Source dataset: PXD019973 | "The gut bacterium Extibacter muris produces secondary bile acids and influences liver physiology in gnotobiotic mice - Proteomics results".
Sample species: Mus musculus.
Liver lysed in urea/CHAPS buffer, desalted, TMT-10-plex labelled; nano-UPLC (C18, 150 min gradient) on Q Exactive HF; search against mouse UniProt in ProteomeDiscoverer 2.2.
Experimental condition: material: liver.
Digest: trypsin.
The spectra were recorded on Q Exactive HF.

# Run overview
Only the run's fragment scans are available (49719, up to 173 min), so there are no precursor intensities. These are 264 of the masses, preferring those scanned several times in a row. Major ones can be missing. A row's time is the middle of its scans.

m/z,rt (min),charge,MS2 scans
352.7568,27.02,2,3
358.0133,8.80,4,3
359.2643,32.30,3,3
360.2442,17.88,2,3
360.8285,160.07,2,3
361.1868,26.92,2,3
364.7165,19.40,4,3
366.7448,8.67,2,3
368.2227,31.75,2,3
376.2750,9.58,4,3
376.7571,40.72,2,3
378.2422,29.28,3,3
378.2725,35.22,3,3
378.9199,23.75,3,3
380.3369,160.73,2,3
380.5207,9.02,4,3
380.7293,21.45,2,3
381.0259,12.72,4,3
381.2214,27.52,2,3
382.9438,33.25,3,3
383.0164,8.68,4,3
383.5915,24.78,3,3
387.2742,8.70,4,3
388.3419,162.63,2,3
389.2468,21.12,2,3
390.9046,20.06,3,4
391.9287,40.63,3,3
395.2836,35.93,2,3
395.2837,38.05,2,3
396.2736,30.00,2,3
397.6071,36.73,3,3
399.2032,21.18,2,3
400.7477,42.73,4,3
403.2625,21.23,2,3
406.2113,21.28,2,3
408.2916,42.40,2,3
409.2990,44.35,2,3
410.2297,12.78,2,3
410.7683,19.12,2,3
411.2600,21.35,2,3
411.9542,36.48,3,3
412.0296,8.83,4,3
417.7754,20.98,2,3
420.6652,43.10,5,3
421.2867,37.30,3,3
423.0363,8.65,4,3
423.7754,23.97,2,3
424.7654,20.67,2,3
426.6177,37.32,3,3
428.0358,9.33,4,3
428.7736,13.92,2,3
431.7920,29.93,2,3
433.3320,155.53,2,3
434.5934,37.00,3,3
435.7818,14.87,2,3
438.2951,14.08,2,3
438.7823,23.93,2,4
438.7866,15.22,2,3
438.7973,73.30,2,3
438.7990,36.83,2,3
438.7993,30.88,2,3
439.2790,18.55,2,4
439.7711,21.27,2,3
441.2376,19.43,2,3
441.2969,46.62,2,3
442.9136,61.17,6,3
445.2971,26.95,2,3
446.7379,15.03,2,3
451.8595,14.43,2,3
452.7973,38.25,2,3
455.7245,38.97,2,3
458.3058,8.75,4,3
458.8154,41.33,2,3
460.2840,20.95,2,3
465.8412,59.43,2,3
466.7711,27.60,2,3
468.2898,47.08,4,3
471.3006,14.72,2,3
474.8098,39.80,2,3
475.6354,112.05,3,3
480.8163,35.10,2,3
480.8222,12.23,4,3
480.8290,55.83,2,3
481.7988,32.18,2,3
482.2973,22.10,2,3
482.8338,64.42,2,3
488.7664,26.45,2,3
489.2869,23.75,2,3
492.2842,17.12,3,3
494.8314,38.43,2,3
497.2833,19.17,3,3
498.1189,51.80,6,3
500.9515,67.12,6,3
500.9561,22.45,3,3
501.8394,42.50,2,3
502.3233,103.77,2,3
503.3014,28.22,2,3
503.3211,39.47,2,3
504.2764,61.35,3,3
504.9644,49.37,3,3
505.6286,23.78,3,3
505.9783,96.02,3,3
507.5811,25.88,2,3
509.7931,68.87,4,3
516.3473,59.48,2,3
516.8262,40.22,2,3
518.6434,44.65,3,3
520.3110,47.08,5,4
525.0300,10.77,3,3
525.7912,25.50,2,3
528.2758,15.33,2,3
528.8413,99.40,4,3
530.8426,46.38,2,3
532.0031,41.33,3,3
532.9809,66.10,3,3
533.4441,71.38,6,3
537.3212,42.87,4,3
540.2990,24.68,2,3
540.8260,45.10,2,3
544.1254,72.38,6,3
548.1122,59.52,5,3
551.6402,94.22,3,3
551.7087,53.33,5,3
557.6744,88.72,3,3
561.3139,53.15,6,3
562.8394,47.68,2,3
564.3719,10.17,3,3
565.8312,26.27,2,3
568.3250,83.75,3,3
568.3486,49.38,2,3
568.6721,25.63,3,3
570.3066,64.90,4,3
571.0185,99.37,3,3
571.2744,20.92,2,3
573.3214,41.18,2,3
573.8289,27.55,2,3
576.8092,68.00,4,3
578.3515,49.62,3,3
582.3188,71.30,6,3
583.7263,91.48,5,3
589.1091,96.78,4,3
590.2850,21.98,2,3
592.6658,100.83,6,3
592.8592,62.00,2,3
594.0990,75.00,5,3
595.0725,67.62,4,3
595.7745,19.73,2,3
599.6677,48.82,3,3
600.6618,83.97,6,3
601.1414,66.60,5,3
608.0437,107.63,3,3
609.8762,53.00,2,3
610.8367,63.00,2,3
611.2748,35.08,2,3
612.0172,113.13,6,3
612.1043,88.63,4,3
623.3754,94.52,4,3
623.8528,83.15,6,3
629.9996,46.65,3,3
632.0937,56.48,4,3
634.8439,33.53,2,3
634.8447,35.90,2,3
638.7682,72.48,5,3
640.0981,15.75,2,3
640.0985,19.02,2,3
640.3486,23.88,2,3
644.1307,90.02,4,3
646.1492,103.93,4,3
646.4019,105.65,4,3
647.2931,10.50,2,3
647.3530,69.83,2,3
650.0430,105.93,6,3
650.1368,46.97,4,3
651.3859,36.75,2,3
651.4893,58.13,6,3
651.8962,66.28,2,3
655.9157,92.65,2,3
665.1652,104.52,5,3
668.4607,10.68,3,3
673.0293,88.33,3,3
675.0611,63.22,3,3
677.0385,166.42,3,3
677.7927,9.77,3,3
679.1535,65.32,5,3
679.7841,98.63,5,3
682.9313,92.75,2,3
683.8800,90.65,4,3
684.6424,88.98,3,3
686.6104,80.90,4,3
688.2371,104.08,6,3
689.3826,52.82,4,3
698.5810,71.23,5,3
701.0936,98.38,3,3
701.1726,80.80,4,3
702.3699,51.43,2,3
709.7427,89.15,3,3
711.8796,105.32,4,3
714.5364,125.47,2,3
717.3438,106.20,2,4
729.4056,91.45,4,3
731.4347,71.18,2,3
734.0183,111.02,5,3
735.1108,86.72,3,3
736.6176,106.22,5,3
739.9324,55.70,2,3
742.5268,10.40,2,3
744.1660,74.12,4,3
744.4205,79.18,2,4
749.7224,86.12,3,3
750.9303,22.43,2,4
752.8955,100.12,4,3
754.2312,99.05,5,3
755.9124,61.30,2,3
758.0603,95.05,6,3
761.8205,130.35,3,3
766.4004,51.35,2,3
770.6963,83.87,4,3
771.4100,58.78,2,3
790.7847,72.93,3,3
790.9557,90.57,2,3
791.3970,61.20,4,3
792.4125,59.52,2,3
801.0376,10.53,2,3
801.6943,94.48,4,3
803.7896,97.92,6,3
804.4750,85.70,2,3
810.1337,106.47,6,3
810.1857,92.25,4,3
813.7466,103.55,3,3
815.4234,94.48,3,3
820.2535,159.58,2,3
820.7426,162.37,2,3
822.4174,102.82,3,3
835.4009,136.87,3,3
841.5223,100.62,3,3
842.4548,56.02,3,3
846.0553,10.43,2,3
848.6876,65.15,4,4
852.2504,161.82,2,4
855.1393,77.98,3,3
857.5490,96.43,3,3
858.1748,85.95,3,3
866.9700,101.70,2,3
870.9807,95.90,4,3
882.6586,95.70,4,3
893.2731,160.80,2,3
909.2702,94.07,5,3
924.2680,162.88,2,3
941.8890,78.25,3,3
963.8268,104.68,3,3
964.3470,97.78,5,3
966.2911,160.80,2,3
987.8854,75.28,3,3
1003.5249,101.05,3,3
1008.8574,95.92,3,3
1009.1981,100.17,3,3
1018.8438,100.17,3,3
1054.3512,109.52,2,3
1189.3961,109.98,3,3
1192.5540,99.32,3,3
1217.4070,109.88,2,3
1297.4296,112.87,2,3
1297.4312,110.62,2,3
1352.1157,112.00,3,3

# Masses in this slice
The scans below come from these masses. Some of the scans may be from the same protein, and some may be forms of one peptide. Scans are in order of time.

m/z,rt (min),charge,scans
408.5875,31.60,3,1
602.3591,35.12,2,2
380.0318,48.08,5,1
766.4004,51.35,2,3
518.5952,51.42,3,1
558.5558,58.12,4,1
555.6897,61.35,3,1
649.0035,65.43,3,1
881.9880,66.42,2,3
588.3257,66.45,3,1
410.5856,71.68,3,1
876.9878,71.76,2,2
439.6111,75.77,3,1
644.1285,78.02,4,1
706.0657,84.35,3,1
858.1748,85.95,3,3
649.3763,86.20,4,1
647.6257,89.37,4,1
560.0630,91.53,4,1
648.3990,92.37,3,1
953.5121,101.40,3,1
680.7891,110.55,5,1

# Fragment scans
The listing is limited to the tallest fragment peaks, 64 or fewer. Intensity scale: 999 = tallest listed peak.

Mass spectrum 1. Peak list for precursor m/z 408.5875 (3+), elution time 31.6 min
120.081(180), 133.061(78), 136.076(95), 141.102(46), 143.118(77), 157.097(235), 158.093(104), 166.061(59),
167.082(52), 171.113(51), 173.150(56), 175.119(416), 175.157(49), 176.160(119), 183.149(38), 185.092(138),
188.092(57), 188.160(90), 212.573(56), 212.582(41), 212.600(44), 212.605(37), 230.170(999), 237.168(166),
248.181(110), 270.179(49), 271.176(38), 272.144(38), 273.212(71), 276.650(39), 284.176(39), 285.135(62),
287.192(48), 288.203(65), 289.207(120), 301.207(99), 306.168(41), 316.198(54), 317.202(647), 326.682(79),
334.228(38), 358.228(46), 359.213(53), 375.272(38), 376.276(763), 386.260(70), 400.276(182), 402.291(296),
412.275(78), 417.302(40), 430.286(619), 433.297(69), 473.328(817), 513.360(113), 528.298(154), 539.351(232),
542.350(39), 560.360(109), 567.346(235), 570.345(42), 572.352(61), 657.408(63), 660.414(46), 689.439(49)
Candidate: [TMT6plex]-SLHPSPK[TMT6plex], high
Source protein: CD5 antigen-like (Cd5l, Q9QWK4)
Fragment annotation: 157.097 = internal PS-CO, 167.082 = internal PS-H2O, 185.092 = internal PS, 230.170 = tag ion, 237.168 = y(2)^2, 284.176 = b(3)^2, 289.207 = a(1), 317.202 = b(1), 376.276 = y(1), 402.291 = a(2), 412.275 = b(2)-H2O, 430.286 = b(2), 473.328 = y(2), 539.351 = a(3), 542.350 = y(3)-H2O, 560.360 = y(3), 567.346 = b(3), 657.408 = y(4)

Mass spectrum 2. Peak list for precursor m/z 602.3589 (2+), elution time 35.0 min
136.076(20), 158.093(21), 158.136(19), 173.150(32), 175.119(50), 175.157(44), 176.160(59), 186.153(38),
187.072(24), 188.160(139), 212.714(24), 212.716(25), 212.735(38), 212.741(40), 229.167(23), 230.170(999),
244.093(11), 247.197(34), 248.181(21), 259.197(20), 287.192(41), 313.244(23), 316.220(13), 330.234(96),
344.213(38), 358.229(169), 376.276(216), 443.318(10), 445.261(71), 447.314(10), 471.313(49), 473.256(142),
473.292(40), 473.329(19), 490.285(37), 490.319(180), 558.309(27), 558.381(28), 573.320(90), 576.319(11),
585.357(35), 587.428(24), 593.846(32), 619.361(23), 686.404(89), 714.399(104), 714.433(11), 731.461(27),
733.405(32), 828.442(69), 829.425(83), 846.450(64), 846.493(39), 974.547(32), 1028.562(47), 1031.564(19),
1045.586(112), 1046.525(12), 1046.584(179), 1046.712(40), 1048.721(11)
Candidate: [TMT6plex]-GGEQINK[TMT6plex], fairly high
Source protein: Far upstream element-binding protein 2 (Khsrp, Q3U0V1)
Fragment annotation: 230.170 = tag ion, 259.197 = a(1), 287.192 = b(1), 316.220 = a(2), 344.213 = b(2), 376.276 = y(1), 445.261 = a(3), 473.256 = b(3), 473.292 = y(2)-NH3, 490.319 = y(2), 593.846 = precursor-NH3^2, 686.404 = a(5), 714.399 = b(5), 714.433 = y(4)-NH3, 731.461 = y(4), 828.442 = b(6)

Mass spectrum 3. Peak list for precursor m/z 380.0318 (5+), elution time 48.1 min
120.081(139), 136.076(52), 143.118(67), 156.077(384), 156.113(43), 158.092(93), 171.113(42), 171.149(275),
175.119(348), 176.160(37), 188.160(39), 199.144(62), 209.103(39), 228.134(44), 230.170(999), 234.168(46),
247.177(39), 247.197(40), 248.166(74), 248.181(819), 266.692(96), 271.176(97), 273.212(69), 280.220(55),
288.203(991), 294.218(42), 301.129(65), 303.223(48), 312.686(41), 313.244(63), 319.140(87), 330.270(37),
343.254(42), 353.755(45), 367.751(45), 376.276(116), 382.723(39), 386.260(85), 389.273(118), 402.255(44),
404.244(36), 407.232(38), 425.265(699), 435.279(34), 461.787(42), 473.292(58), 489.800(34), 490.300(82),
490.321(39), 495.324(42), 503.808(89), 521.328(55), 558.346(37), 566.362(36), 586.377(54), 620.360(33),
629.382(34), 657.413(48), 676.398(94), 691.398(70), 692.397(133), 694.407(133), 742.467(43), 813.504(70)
Candidate: [TMT6plex]-VVAGVATALAHK[TMT6plex]YH as its M+1 isotope, very low
Source protein: Hemoglobin subunit beta-1 (Hbb-b1, P02088) (or a close relative), if the peptide is right
Fragment annotation: 136.076 = imm. Y, 156.077 = y(1), 230.170 = tag ion, 301.129 = y(2)-H2O, 319.140 = y(2), 407.232 = y(4)^2, 676.398 = y(3)

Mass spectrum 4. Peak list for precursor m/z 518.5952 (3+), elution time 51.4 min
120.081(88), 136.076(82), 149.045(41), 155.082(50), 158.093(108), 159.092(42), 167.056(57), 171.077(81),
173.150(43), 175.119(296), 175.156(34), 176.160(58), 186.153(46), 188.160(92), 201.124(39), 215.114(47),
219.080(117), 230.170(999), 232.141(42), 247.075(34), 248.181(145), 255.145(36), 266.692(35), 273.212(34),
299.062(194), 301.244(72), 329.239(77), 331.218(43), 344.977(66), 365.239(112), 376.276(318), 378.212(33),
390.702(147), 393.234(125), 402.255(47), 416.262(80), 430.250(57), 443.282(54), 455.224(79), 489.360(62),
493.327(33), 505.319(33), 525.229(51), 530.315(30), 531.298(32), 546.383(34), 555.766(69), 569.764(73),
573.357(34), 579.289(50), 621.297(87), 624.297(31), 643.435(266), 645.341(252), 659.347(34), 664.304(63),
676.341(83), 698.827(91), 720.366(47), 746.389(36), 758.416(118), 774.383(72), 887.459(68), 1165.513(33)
Candidate: [TMT6plex]-VNSDEVGGEALGR with a sodium ion in place of a proton (+21.982 Da) (unlocalised), fairly high
Source protein: Hemoglobin subunit beta-1 (Hbb-b1, P02088) (or a close relative)
Fragment annotation: 158.093 = y(1)-NH3, 175.119 = y(1), 215.114 = y(2)-NH3, 230.170 = tag ion, 232.141 = y(2), 301.244 = a(1), 329.239 = b(1), 390.702 = y(8)^2, 416.262 = y(4), 443.282 = b(2), 455.224 = y(9)^2, 530.315 = b(3), 645.341 = b(4), 664.304 = y(7)-NH3, 746.389 = a(5), 774.383 = b(5)

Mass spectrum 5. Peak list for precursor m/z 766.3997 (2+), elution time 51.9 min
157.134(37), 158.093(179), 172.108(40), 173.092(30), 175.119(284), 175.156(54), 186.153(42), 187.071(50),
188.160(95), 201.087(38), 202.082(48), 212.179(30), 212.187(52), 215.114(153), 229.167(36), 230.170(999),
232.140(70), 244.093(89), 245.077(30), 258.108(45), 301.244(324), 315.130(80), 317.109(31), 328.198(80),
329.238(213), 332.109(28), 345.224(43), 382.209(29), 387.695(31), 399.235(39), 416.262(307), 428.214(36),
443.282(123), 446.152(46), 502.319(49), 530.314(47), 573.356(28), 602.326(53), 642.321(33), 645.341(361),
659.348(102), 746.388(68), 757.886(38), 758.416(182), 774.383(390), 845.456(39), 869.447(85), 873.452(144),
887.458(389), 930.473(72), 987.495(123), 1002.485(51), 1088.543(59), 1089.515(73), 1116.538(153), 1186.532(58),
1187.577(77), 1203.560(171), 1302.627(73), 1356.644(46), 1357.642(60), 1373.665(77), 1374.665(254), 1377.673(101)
Relative to scan 4, the neutral mass is about 21.98 Da lighter. Recurring here: scan 4's b(1), b(2), b(3), b(4), b(5), y(1), y(2) and y(4).
Candidate: [TMT6plex]-VNSDEVGGEALGR, high
Source protein: Hemoglobin subunit beta-1 (Hbb-b1, P02088) (or a close relative)
Fragment annotation: 158.093 = y(1)-NH3, 173.092 = internal EA-CO, 175.119 = y(1), 187.071 = internal GE, 201.087 = internal EA, 202.082 = internal NS, 215.114 = y(2)-NH3, 230.170 = tag ion, 232.140 = y(2), 244.093 = internal GGE, 245.077 = internal DE, 258.108 = internal GEA, 301.244 = a(1), 315.130 = internal GGEA, 317.109 = internal NSD, 328.198 = y(3)-NH3, 329.238 = b(1), 332.109 = internal SDE, 345.224 = y(3), 399.235 = y(4)-NH3, 416.262 = y(4), 443.282 = b(2), 446.152 = internal NSDE, 502.319 = a(3), 530.314 = b(3), 602.326 = y(6), 642.321 = y(7)-NH3, 645.341 = b(4), 659.348 = y(7), 746.388 = a(5), 757.886 = precursor-NH3^2, 758.416 = y(8), 774.383 = b(5), 845.456 = a(6), 869.447 = y(9)-H2O, 873.452 = b(6), 887.458 = y(9), 930.473 = b(7), 987.495 = b(8), 1002.485 = y(10), 1088.543 = a(9), 1089.515 = y(11), 1116.538 = b(9), 1186.532 = y(12)-NH3, 1187.577 = b(10), 1203.560 = y(12)

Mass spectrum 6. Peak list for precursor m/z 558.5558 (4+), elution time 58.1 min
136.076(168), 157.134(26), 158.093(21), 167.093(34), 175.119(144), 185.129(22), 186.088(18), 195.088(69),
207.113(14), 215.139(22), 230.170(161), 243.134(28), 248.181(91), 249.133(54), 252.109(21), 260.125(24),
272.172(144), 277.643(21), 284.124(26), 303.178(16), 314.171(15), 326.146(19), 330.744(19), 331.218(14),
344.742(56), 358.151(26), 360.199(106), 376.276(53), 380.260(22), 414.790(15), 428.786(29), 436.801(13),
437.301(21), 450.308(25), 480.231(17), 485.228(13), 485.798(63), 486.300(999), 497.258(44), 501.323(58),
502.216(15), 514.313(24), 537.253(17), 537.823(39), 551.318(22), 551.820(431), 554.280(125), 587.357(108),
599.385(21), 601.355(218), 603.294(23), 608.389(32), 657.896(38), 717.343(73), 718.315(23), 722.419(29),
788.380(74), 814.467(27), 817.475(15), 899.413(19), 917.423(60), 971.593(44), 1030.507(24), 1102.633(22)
Candidate: [TMT6plex]-TK[TMT6plex]PADMVIEAYGHGQR, high
Source protein: Pyridoxal phosphate homeostasis protein (Plpbp, Q9Z2Y8)
Fragment annotation: 136.076 = imm. Y, 158.093 = y(1)-NH3, 167.093 = internal GH-CO, 175.119 = y(1), 186.088 = internal GQ, 195.088 = internal GH, 215.139 = internal IE-CO, 230.170 = tag ion, 243.134 = internal IE, 249.133 = y(4)^2, 252.109 = internal GHG, 277.643 = y(5)^2, 284.124 = internal PAD, 303.178 = y(2), 314.171 = internal IEA, 331.218 = b(1), 344.742 = b(2)^2, 358.151 = internal YGH, 360.199 = y(3), 428.786 = b(4)^2, 480.231 = y(4)-NH3, 486.300 = b(5)^2, 497.258 = y(4), 537.253 = y(5)-NH3, 551.820 = b(6)^2, 554.280 = y(5), 601.355 = b(7)^2, 657.896 = b(8)^2, 717.343 = y(6), 722.419 = b(9)^2, 788.380 = y(7), 899.413 = y(8)-H2O, 917.423 = y(8), 971.593 = b(5), 1030.507 = y(9), 1102.633 = b(6)

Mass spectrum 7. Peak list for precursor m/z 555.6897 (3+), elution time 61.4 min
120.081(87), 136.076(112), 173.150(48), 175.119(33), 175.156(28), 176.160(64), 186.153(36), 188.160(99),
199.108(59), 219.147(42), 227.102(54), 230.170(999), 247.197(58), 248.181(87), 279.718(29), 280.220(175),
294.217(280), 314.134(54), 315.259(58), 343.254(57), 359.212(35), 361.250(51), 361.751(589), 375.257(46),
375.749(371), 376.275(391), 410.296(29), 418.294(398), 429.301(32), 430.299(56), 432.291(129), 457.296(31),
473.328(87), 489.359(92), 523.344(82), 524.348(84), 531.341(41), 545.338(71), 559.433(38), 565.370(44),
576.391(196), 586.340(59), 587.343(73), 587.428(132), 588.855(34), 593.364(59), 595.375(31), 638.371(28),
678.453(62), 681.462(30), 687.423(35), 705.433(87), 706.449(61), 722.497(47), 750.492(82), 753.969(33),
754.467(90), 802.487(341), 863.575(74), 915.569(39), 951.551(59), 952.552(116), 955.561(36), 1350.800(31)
Candidate: [TMT6plex]-K[TMT6plex]YLPESLK[TMT6plex], high
Source protein: Glycine N-acyltransferase-like protein (Gm4952, Q5FW57) (or a close relative)
Fragment annotation: 136.076 = imm. Y, 230.170 = tag ion, 294.217 = b(1)^2, 314.134 = internal PES, 375.749 = b(2)^2, 376.275 = y(1), 432.291 = b(3)^2, 489.359 = y(2), 545.338 = b(5)^2, 559.433 = a(1), 576.391 = y(3), 587.428 = b(1), 588.855 = b(6)^2, 687.423 = y(4)-H2O, 705.433 = y(4), 722.497 = a(2), 750.492 = b(2), 802.487 = y(5), 863.575 = b(3), 915.569 = y(6)

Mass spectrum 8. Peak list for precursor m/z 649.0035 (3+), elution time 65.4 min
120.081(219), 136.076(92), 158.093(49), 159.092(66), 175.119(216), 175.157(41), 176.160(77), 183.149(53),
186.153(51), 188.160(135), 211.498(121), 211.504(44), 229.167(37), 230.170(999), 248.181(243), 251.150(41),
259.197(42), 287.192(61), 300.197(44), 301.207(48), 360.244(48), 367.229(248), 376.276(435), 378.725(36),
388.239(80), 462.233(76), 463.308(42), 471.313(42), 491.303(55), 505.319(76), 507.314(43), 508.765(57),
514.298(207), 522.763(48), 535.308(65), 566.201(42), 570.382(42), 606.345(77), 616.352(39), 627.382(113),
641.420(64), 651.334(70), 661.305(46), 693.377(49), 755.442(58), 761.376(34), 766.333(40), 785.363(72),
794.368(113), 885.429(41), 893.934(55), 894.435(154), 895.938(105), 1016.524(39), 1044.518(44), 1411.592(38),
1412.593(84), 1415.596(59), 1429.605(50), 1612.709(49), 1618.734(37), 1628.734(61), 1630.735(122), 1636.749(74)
Candidate: [TMT6plex]-GTFASLSELHC[Carbamidomethyl]DK[TMT6plex], carrying a sodium ion in place of a proton (+21.982 Da) at an undetermined site, fairly high
Source protein: Hemoglobin subunit beta-1 (Hbb-b1, P02088) (or a close relative)
Fragment annotation: 120.081 = imm. F, 230.170 = tag ion, 259.197 = a(1), 287.192 = b(1), 360.244 = a(2), 376.276 = y(1), 388.239 = b(2), 491.303 = y(2), 507.314 = a(3), 535.308 = b(3), 606.345 = b(4), 651.334 = y(3), 693.377 = b(5), 785.363 = b(12)^2, 1016.524 = a(8), 1044.518 = b(8)

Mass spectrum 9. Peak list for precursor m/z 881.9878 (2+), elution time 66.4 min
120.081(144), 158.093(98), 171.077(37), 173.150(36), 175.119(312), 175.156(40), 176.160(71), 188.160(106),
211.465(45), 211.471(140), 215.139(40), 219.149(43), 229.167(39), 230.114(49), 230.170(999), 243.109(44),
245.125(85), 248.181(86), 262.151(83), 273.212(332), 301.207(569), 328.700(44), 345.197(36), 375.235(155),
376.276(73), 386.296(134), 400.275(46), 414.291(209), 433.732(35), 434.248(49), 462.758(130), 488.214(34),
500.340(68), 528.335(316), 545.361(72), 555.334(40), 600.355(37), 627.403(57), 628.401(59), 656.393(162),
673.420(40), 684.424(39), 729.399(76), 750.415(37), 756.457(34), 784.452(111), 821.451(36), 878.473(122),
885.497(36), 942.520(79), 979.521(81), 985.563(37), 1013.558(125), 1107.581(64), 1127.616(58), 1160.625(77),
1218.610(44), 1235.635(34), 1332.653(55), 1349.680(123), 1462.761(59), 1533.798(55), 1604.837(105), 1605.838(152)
Candidate: [TMT6plex]-AINQQTGAFVEISR, high
Source protein: Far upstream element-binding protein 2 (Khsrp, Q3U0V1)
Fragment annotation: 120.081 = imm. F, 158.093 = y(1)-NH3, 175.119 = y(1), 230.114 = internal QT, 230.170 = tag ion, 243.109 = internal NQ, 245.125 = y(2)-NH3, 262.151 = y(2), 273.212 = a(1), 301.207 = b(1), 375.235 = y(3), 386.296 = a(2), 414.291 = b(2), 500.340 = a(3), 528.335 = b(3), 628.401 = a(4), 656.393 = b(4), 750.415 = y(6), 756.457 = a(5), 784.452 = b(5), 821.451 = y(7), 878.473 = y(8), 885.497 = b(6), 942.520 = b(7), 979.521 = y(9), 985.563 = a(8), 1013.558 = b(8), 1107.581 = y(10), 1160.625 = b(9), 1218.610 = y(11)-NH3, 1235.635 = y(11), 1332.653 = y(12)-NH3, 1349.680 = y(12), 1462.761 = y(13)

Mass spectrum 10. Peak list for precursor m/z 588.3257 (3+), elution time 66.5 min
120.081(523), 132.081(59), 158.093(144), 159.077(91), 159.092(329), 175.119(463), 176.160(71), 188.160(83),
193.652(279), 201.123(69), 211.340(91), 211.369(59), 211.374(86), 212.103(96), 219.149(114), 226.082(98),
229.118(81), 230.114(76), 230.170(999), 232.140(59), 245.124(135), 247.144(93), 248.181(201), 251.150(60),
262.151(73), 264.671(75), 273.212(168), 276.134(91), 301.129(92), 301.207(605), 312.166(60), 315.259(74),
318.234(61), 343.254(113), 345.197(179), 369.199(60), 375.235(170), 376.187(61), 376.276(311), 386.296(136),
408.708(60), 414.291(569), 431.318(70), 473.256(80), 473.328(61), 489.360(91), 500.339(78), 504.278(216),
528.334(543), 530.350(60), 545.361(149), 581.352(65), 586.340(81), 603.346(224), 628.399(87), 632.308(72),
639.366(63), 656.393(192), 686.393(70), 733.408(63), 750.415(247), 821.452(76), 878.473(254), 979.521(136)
The same neutral mass as scan 9, at another charge and at about the same time. Recurring here: scan 9's b(4), y(1), y(2), y(3), y(6), y(7), y(8) and y(9).
Candidate: [TMT6plex]-AINQQTGAFVEISR, high
Source protein: Far upstream element-binding protein 2 (Khsrp, Q3U0V1)
Fragment annotation: 120.081 = imm. F, 158.093 = y(1)-NH3, 159.077 = internal TG, 175.119 = y(1), 201.123 = internal IS, 212.103 = internal QT-H2O, 219.149 = internal FV-CO, 229.118 = internal VE, 230.114 = internal QT, 230.170 = tag ion, 245.124 = y(2)-NH3, 247.144 = internal FV, 262.151 = y(2), 273.212 = a(1), 276.134 = internal GAF, 301.207 = b(1), 375.235 = y(3), 376.187 = internal FVE, 386.296 = a(2), 414.291 = b(2), 500.339 = a(3), 504.278 = y(4), 528.334 = b(3), 603.346 = y(5), 628.399 = a(4), 639.366 = b(4)-NH3, 656.393 = b(4), 750.415 = y(6), 821.452 = y(7), 878.473 = y(8), 979.521 = y(9)

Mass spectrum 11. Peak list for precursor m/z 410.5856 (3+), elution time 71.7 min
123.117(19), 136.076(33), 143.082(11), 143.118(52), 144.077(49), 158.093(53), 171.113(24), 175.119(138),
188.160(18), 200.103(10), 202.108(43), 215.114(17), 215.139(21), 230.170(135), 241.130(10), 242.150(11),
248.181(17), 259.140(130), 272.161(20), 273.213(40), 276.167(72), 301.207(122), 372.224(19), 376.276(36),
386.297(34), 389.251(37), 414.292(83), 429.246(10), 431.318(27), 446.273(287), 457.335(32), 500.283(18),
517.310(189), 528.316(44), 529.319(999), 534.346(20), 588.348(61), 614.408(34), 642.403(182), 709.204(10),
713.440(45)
Candidate: [TMT6plex]-ALDLAAGITR, high
Source protein: Receptor expression-enhancing protein 6 (Reep6, Q9JM62)
Fragment annotation: 143.082 = internal AA, 143.118 = internal GI-CO, 158.093 = y(1)-NH3, 171.113 = internal GI, 175.119 = y(1), 200.103 = internal AAG, 215.139 = internal IT, 230.170 = tag ion, 242.150 = internal AGI, 259.140 = y(2)-NH3, 272.161 = internal GIT, 273.213 = a(1), 276.167 = y(2), 301.207 = b(1), 372.224 = y(3)-NH3, 386.297 = a(2), 389.251 = y(3), 414.292 = b(2), 429.246 = y(4)-NH3, 446.273 = y(4), 500.283 = y(5)-NH3, 517.310 = y(5), 529.319 = b(3), 588.348 = y(6), 614.408 = a(4), 642.403 = b(4), 713.440 = b(5)

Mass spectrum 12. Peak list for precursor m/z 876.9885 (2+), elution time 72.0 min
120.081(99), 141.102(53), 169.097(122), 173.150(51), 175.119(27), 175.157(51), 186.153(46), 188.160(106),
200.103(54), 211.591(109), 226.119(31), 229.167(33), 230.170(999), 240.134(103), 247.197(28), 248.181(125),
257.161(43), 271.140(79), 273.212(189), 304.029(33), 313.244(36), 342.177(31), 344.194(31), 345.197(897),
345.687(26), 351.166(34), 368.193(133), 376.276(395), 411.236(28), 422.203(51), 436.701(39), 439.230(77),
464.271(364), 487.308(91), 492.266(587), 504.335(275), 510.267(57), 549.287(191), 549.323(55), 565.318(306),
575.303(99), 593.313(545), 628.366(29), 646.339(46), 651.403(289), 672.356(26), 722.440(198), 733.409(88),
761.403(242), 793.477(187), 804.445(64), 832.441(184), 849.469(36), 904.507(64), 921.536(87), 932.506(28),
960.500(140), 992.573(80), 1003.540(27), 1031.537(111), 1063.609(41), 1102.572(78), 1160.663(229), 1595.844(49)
Candidate: [TMT6plex]-DFTPAAQAAFQK[TMT6plex], high
Source protein: Hemoglobin subunit beta-1 (Hbb-b1, P02088) (or a close relative)
Fragment annotation: 120.081 = imm. F, 141.102 = internal PA-CO, 169.097 = internal PA, 200.103 = internal AQ, 230.170 = tag ion, 240.134 = internal PAA, 271.140 = internal AAQ, 342.177 = internal AAQA, 345.197 = b(1), 368.193 = internal PAAQ, 376.276 = y(1), 439.230 = internal PAAQA, 464.271 = a(2), 487.308 = y(2)-NH3, 492.266 = b(2), 504.335 = y(2), 510.267 = internal PAAQAA, 565.318 = a(3), 575.303 = b(3)-H2O, 593.313 = b(3), 651.403 = y(3), 672.356 = b(4)-H2O, 722.440 = y(4), 733.409 = a(5), 761.403 = b(5), 793.477 = y(5), 804.445 = a(6), 832.441 = b(6), 904.507 = y(6)-NH3, 921.536 = y(6), 932.506 = a(7), 960.500 = b(7), 992.573 = y(7), 1003.540 = a(8), 1031.537 = b(8), 1063.609 = y(8), 1102.572 = b(9), 1160.663 = y(9)

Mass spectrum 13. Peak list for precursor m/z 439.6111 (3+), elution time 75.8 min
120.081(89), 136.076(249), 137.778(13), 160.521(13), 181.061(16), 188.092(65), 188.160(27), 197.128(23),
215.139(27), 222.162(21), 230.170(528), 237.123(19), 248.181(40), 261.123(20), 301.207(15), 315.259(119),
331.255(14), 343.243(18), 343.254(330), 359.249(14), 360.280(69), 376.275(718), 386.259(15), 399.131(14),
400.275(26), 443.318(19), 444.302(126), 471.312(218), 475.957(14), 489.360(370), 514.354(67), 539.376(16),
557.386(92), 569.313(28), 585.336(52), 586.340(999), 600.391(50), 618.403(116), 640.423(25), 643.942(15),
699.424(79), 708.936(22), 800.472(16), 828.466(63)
Candidate: [TMT6plex]-LQDLELK[TMT6plex], high
Source protein: Vigilin (Hdlbp, Q8VDJ3) (or a close relative)
Fragment annotation: 230.170 = tag ion, 315.259 = a(1), 343.254 = b(1), 359.249 = y(1)-NH3, 376.275 = y(1), 443.318 = a(2), 471.312 = b(2), 489.360 = y(2), 569.313 = b(3)-NH3, 586.340 = b(3), 600.391 = y(3)-H2O, 618.403 = y(3), 699.424 = b(4), 800.472 = a(5), 828.466 = b(5)

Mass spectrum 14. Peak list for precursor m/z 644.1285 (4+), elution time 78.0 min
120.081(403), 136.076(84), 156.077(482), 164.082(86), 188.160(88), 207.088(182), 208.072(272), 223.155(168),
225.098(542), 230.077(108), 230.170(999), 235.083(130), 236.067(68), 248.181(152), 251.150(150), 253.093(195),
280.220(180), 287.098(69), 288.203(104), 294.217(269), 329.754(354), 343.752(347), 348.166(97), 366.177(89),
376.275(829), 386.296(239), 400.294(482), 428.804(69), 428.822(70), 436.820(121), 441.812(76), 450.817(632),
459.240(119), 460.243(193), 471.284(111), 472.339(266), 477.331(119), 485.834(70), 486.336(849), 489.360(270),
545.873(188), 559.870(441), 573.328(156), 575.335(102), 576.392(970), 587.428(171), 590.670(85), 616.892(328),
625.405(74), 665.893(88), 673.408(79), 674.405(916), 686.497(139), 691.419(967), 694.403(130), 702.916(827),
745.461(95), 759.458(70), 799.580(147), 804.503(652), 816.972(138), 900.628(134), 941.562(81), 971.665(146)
Candidate: [TMT6plex]-K[TMT6plex]VITAFNDGLN[Deamidated]HLDSLK[TMT6plex], high
Source protein: Hemoglobin subunit beta-1 (Hbb-b1, P02088) (or a close relative)
Fragment annotation: 120.081 = imm. F, 223.155 = internal HL-CO, 225.098 = internal N[Deamidated]H-CO, 230.077 = internal ND, 230.170 = tag ion, 251.150 = internal HL, 253.093 = internal N[Deamidated]H, 287.098 = internal NDG, 294.217 = b(1)^2, 343.752 = b(2)^2, 366.177 = internal LN[Deamidated]H, 376.275 = y(1), 400.294 = b(3)^2, 441.812 = b(4)-H2O^2, 450.817 = b(4)^2, 471.284 = y(6)^2, 477.331 = b(5)-H2O^2, 486.336 = b(5)^2, 489.360 = y(2), 559.870 = b(6)^2, 576.392 = y(3), 587.428 = b(1), 590.670 = b(12)^3, 616.892 = b(7)^2, 665.893 = b(8)-NH3^2, 673.408 = y(4)-H2O, 674.405 = b(8)^2, 686.497 = b(2), 691.419 = y(4), 694.403 = b(9)-NH3^2, 702.916 = b(9)^2, 759.458 = b(10)^2, 799.580 = b(3), 804.503 = y(5), 816.972 = b(11)^2, 900.628 = b(4), 941.562 = y(6), 971.665 = b(5)

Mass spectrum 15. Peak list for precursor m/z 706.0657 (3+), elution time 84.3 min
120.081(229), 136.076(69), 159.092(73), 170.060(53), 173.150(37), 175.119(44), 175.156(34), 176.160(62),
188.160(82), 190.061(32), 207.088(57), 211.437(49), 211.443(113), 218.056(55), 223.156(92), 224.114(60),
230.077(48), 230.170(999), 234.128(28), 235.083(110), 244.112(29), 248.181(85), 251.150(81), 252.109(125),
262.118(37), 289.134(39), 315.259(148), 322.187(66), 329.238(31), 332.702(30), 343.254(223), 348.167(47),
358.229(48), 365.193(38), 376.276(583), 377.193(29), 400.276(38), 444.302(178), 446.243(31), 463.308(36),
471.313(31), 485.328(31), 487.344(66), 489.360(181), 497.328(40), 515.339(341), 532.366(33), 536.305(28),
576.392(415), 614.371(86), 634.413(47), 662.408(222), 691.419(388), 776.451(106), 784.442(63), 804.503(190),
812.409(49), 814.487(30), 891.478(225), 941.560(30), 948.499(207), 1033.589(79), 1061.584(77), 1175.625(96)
Compared with scan 14, the neutral mass is about 457.31 Da lighter. Recurring here: that scan's y(1), y(2), y(3), y(4), y(5) and y(6).
Candidate: [TMT6plex]-ITAFNDGLNHLDSLK[TMT6plex], high
Source protein: Hemoglobin subunit beta-1 (Hbb-b1, P02088) (or a close relative)
Fragment annotation: 120.081 = imm. F, 223.156 = internal HL-CO, 224.114 = internal NH-CO, 230.077 = internal ND, 230.170 = tag ion, 251.150 = internal HL, 252.109 = internal NH, 262.118 = internal FN, 315.259 = a(1), 343.254 = b(1), 365.193 = internal LNH, 376.276 = y(1), 444.302 = b(2), 487.344 = a(3), 489.360 = y(2), 497.328 = b(3)-H2O, 515.339 = b(3), 576.392 = y(3), 634.413 = a(4), 662.408 = b(4), 691.419 = y(4), 776.451 = b(5), 804.503 = y(5), 891.478 = b(6), 941.560 = y(6), 948.499 = b(7), 1033.589 = a(8), 1061.584 = b(8), 1175.625 = b(9)

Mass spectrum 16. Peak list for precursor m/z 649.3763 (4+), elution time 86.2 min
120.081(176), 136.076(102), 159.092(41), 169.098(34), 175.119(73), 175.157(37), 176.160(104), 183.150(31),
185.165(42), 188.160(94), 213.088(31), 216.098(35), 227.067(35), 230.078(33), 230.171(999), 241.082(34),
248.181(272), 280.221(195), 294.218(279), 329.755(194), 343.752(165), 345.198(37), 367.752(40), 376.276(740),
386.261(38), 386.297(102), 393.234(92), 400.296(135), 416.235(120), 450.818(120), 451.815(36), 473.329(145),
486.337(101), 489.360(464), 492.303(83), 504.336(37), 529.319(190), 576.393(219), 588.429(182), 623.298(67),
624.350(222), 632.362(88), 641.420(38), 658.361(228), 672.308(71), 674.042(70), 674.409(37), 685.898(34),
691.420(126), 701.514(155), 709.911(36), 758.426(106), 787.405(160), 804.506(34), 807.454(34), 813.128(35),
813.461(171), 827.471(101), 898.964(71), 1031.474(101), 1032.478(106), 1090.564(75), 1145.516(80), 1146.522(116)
Candidate: none found

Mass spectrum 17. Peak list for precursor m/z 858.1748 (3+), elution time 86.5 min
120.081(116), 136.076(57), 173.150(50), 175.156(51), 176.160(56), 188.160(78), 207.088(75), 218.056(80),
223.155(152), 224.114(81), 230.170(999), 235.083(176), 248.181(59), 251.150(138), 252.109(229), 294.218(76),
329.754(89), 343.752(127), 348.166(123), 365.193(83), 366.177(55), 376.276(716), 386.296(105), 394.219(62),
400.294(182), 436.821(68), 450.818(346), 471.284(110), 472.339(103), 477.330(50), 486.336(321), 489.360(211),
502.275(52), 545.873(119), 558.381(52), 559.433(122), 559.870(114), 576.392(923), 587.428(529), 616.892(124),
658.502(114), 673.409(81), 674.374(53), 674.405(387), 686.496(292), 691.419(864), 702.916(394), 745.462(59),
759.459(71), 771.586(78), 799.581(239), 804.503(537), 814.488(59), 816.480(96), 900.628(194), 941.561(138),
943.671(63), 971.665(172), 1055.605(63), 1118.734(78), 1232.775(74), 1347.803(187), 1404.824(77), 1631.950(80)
Against scan 14, this peptide measures about 0.98 Da lighter. Recurring here: scan 14's b(10)^2, y(1), y(2), y(3), y(4), y(5), y(6) and y(6)^2. Moved by the same mass, divided by the ion's charge: scan 14's b(11)^2 to 816.480.
Candidate: [TMT6plex]-K[TMT6plex]VITAFNDGLNHLDSLK[TMT6plex], high
Source protein: Hemoglobin subunit beta-1 (Hbb-b1, P02088) (or a close relative)
Fragment annotation: 120.081 = imm. F, 223.155 = internal HL-CO, 224.114 = internal NH-CO, 230.170 = tag ion, 251.150 = internal HL, 252.109 = internal NH, 294.218 = b(1)^2, 343.752 = b(2)^2, 365.193 = internal LNH, 366.177 = internal HLD, 376.276 = y(1), 400.294 = b(3)^2, 450.818 = b(4)^2, 471.284 = y(6)^2, 477.330 = b(5)-H2O^2, 486.336 = b(5)^2, 489.360 = y(2), 558.381 = y(3)-H2O, 559.433 = a(1), 559.870 = b(6)^2, 576.392 = y(3), 587.428 = b(1), 616.892 = b(7)^2, 658.502 = a(2), 673.409 = y(4)-H2O, 674.405 = b(8)^2, 686.496 = b(2), 691.419 = y(4), 702.916 = b(9)^2, 759.459 = b(10)^2, 771.586 = a(3), 799.581 = b(3), 804.503 = y(5), 816.480 = b(11)^2, 900.628 = b(4), 941.561 = y(6), 943.671 = a(5), 971.665 = b(5), 1055.605 = y(7), 1118.734 = b(6), 1232.775 = b(7), 1347.803 = b(8), 1404.824 = b(9), 1631.950 = b(11)

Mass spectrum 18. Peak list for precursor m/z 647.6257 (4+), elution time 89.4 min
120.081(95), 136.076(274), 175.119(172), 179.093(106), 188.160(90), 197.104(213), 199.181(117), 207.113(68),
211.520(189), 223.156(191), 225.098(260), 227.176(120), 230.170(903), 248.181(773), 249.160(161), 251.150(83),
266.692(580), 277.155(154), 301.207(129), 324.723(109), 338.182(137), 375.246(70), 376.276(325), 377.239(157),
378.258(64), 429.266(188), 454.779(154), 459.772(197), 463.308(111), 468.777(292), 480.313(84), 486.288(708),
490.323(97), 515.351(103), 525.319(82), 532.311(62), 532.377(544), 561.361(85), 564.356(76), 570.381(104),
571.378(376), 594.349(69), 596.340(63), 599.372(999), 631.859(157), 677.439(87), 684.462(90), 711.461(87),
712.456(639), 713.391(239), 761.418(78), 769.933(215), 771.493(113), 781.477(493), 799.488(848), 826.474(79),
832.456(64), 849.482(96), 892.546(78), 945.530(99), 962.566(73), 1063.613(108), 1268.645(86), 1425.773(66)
Candidate: [TMT6plex]-AQGLISHIIYAQTLAMDK[TMT6plex]R, high
Source protein: Glycine N-acyltransferase-like protein (Gm4952, Q5FW57)
Fragment annotation: 136.076 = imm. Y, 175.119 = y(1), 197.104 = internal SH-CO, 199.181 = internal LI-CO, 223.156 = internal HI-CO, 225.098 = internal SH, 227.176 = internal LI, 230.170 = tag ion, 249.160 = internal IY-CO, 251.150 = internal HI, 266.692 = y(2)^2, 277.155 = internal IY, 301.207 = b(1), 338.182 = internal ISH, 429.266 = b(2), 459.772 = b(7)-H2O^2, 468.777 = b(7)^2, 486.288 = b(3), 515.351 = y(2)-NH3, 525.319 = b(8)^2, 532.311 = y(7)^2, 532.377 = y(2), 571.378 = a(4), 596.340 = y(8)^2, 599.372 = b(4), 631.859 = y(9)^2, 684.462 = a(5), 712.456 = b(5), 713.391 = y(10)^2, 761.418 = y(4)-NH3, 769.933 = y(11)^2, 771.493 = a(6), 781.477 = b(6)-H2O, 799.488 = b(6), 826.474 = y(12)^2, 832.456 = y(5)-NH3, 849.482 = y(5), 962.566 = y(6), 1063.613 = y(7), 1425.773 = y(10)

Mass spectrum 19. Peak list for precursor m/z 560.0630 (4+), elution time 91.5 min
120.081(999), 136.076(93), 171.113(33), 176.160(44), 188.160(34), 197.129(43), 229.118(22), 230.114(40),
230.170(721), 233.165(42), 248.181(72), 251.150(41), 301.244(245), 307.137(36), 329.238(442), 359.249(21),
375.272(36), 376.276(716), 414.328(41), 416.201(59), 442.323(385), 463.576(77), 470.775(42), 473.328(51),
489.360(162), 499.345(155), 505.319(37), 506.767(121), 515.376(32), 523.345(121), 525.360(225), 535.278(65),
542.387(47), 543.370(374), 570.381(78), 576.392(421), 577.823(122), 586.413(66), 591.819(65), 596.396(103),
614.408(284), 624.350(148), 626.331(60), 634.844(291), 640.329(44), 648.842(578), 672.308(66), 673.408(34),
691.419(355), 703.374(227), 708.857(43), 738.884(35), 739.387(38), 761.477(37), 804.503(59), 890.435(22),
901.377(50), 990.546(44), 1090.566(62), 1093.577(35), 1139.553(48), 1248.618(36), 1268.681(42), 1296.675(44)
Candidate: none found

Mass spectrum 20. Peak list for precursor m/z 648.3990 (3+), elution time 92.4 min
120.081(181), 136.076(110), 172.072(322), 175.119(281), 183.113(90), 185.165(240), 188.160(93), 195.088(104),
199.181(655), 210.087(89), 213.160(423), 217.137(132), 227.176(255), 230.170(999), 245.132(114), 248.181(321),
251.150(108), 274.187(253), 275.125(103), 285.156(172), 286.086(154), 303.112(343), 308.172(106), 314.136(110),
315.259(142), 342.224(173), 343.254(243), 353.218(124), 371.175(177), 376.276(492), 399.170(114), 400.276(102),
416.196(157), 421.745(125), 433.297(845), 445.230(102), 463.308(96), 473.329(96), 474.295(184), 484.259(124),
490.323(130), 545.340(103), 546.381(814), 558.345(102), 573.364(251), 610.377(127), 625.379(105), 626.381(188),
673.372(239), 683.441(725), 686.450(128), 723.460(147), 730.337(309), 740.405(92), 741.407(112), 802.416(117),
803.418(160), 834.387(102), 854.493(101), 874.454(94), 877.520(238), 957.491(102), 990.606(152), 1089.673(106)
Candidate: LLGNMIVIVLGHHLGK[TMT6plex], high
Source protein: Hemoglobin subunit beta-1 (Hbb-b1, P02088) (or a close relative)
Fragment annotation: 199.181 = a(2), 227.176 = b(2), 230.170 = tag ion, 285.156 = internal LGN, 303.112 = internal GNM, 308.172 = internal LGH, 342.224 = y(4)^2, 376.276 = y(1), 416.196 = internal LGNM, 433.297 = y(2), 445.230 = internal LGHH, 545.340 = y(8)^2, 546.381 = y(3), 683.441 = y(4), 877.520 = y(6), 990.606 = y(7), 1089.673 = y(8)

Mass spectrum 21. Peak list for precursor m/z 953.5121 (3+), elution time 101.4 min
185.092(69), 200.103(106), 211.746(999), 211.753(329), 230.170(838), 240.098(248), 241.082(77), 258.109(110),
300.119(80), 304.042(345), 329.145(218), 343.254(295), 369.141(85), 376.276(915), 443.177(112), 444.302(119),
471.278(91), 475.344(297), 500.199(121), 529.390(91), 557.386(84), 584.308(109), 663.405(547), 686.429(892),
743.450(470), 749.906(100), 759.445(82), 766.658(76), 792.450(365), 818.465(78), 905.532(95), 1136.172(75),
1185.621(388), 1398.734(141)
Candidate: [TMT6plex]-ITLEGPTEDVNVAQEQIEGMVK[TMT6plex], high
Source protein: Vigilin (Hdlbp, Q8VDJ3)
Fragment annotation: 200.103 = internal AQ, 230.170 = tag ion, 240.098 = internal QE-H2O, 258.109 = internal QE, 329.145 = internal DVN, 343.254 = b(1), 376.276 = y(1), 443.177 = internal PTED, 444.302 = b(2), 475.344 = y(2), 529.390 = a(3), 557.386 = b(3), 663.405 = y(4), 686.429 = b(4), 743.450 = b(5), 792.450 = y(5), 905.532 = y(6), 1185.621 = b(9), 1398.734 = b(11)

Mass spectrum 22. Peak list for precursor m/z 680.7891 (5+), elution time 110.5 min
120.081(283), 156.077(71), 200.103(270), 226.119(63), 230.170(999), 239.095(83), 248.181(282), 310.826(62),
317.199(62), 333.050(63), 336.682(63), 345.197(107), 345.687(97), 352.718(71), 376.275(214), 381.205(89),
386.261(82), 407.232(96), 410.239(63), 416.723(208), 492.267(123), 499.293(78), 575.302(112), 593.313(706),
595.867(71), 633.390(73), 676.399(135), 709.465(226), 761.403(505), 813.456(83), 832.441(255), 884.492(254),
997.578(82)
Against scan 12, this peptide measures about 1646.95 Da heavier. Shared peaks include that scan's b(1), b(2), b(3), b(5) and b(6).
Candidate: [TMT6plex]-DFTPAAQAAFQK[TMT6plex]VVAGVATALAHK[TMT6plex]YH, fairly high
Source protein: Hemoglobin subunit beta-1 (Hbb-b1, P02088) (or a close relative)
Fragment annotation: 120.081 = imm. F, 156.077 = y(1), 200.103 = internal AQ, 230.170 = tag ion, 317.199 = a(1), 345.197 = b(1), 407.232 = y(4)^2, 492.267 = b(2), 499.293 = y(6)^2, 575.302 = b(3)-H2O, 593.313 = b(3), 633.390 = internal FQK[TMT6plex], 676.399 = y(3), 761.403 = b(5), 813.456 = y(4), 832.441 = b(6), 884.492 = y(5), 997.578 = y(6)

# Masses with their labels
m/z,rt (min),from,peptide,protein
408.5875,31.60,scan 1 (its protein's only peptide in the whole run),[TMT6plex]-SLHPSPK[TMT6plex],Cd5l (rests on one peptide)
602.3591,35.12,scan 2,[TMT6plex]-GGEQINK[TMT6plex],Khsrp
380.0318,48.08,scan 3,[TMT6plex]-VVAGVATALAHK[TMT6plex]YH as its M+1 isotope (only a guess),"Hbb-b1 (or a close relative), if the peptide is right"
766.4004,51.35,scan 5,[TMT6plex]-VNSDEVGGEALGR,Hbb-b1 (or a close relative)
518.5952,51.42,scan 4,[TMT6plex]-VNSDEVGGEALGR with a sodium ion in place of a proton (+21.982 Da); the site is not settled,Hbb-b1 (or a close relative)
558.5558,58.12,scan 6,[TMT6plex]-TK[TMT6plex]PADMVIEAYGHGQR,Plpbp
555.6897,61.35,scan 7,[TMT6plex]-K[TMT6plex]YLPESLK[TMT6plex],Gm4952 (or a close relative)
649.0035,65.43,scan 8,[TMT6plex]-GTFASLSELHC[Carbamidomethyl]DK[TMT6plex] with a sodium ion in place of a proton (+21.982 Da); the site is not settled,Hbb-b1 (or a close relative)
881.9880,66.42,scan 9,[TMT6plex]-AINQQTGAFVEISR,Khsrp
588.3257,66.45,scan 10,[TMT6plex]-AINQQTGAFVEISR,Khsrp
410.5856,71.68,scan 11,[TMT6plex]-ALDLAAGITR,Reep6
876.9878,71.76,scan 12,[TMT6plex]-DFTPAAQAAFQK[TMT6plex],Hbb-b1 (or a close relative)
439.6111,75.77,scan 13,[TMT6plex]-LQDLELK[TMT6plex],Hdlbp (or a close relative)
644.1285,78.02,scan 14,[TMT6plex]-K[TMT6plex]VITAFNDGLN[Deamidated]HLDSLK[TMT6plex],Hbb-b1 (or a close relative)
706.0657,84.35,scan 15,[TMT6plex]-ITAFNDGLNHLDSLK[TMT6plex],Hbb-b1 (or a close relative)
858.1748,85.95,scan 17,[TMT6plex]-K[TMT6plex]VITAFNDGLNHLDSLK[TMT6plex],Hbb-b1 (or a close relative)
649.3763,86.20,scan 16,not assigned,-
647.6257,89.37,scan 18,[TMT6plex]-AQGLISHIIYAQTLAMDK[TMT6plex]R,Gm4952
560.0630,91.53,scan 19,not assigned,-
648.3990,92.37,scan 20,LLGNMIVIVLGHHLGK[TMT6plex],Hbb-b1 (or a close relative)
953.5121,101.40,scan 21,[TMT6plex]-ITLEGPTEDVNVAQEQIEGMVK[TMT6plex],Hdlbp
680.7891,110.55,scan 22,[TMT6plex]-DFTPAAQAAFQK[TMT6plex]VVAGVATALAHK[TMT6plex]YH,Hbb-b1 (or a close relative)

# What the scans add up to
- Scans 2, 9 and 10: 2 peptides of Far upstream element-binding protein 2 (Khsrp, Q3U0V1). These scans cover residues 164-170 and 450-463 of its 748 residues.
- Scans 4, 5, 8, 12, 14, 15, 17, 20 and 22: 7 peptides of Hemoglobin subunit beta-1 (Hbb-b1, P02088). These scans cover residues 19-31, 67-96 and 106-147 of its 147 residues. 3 of the peptides could also come from a close relative. Scan 3 may belong here too.
- Scans 7 and 18: 2 peptides of Glycine N-acyltransferase-like protein (Gm4952, Q5FW57). These scans cover residues 19-26 and 239-257 of its 296 residues. 1 of the peptides could also come from a close relative.
- Scans 13 and 21: 2 peptides of Vigilin (Hdlbp, Q8VDJ3). These scans cover residues 173-179 and 408-429 of its 1268 residues. 1 of the peptides could also come from a close relative.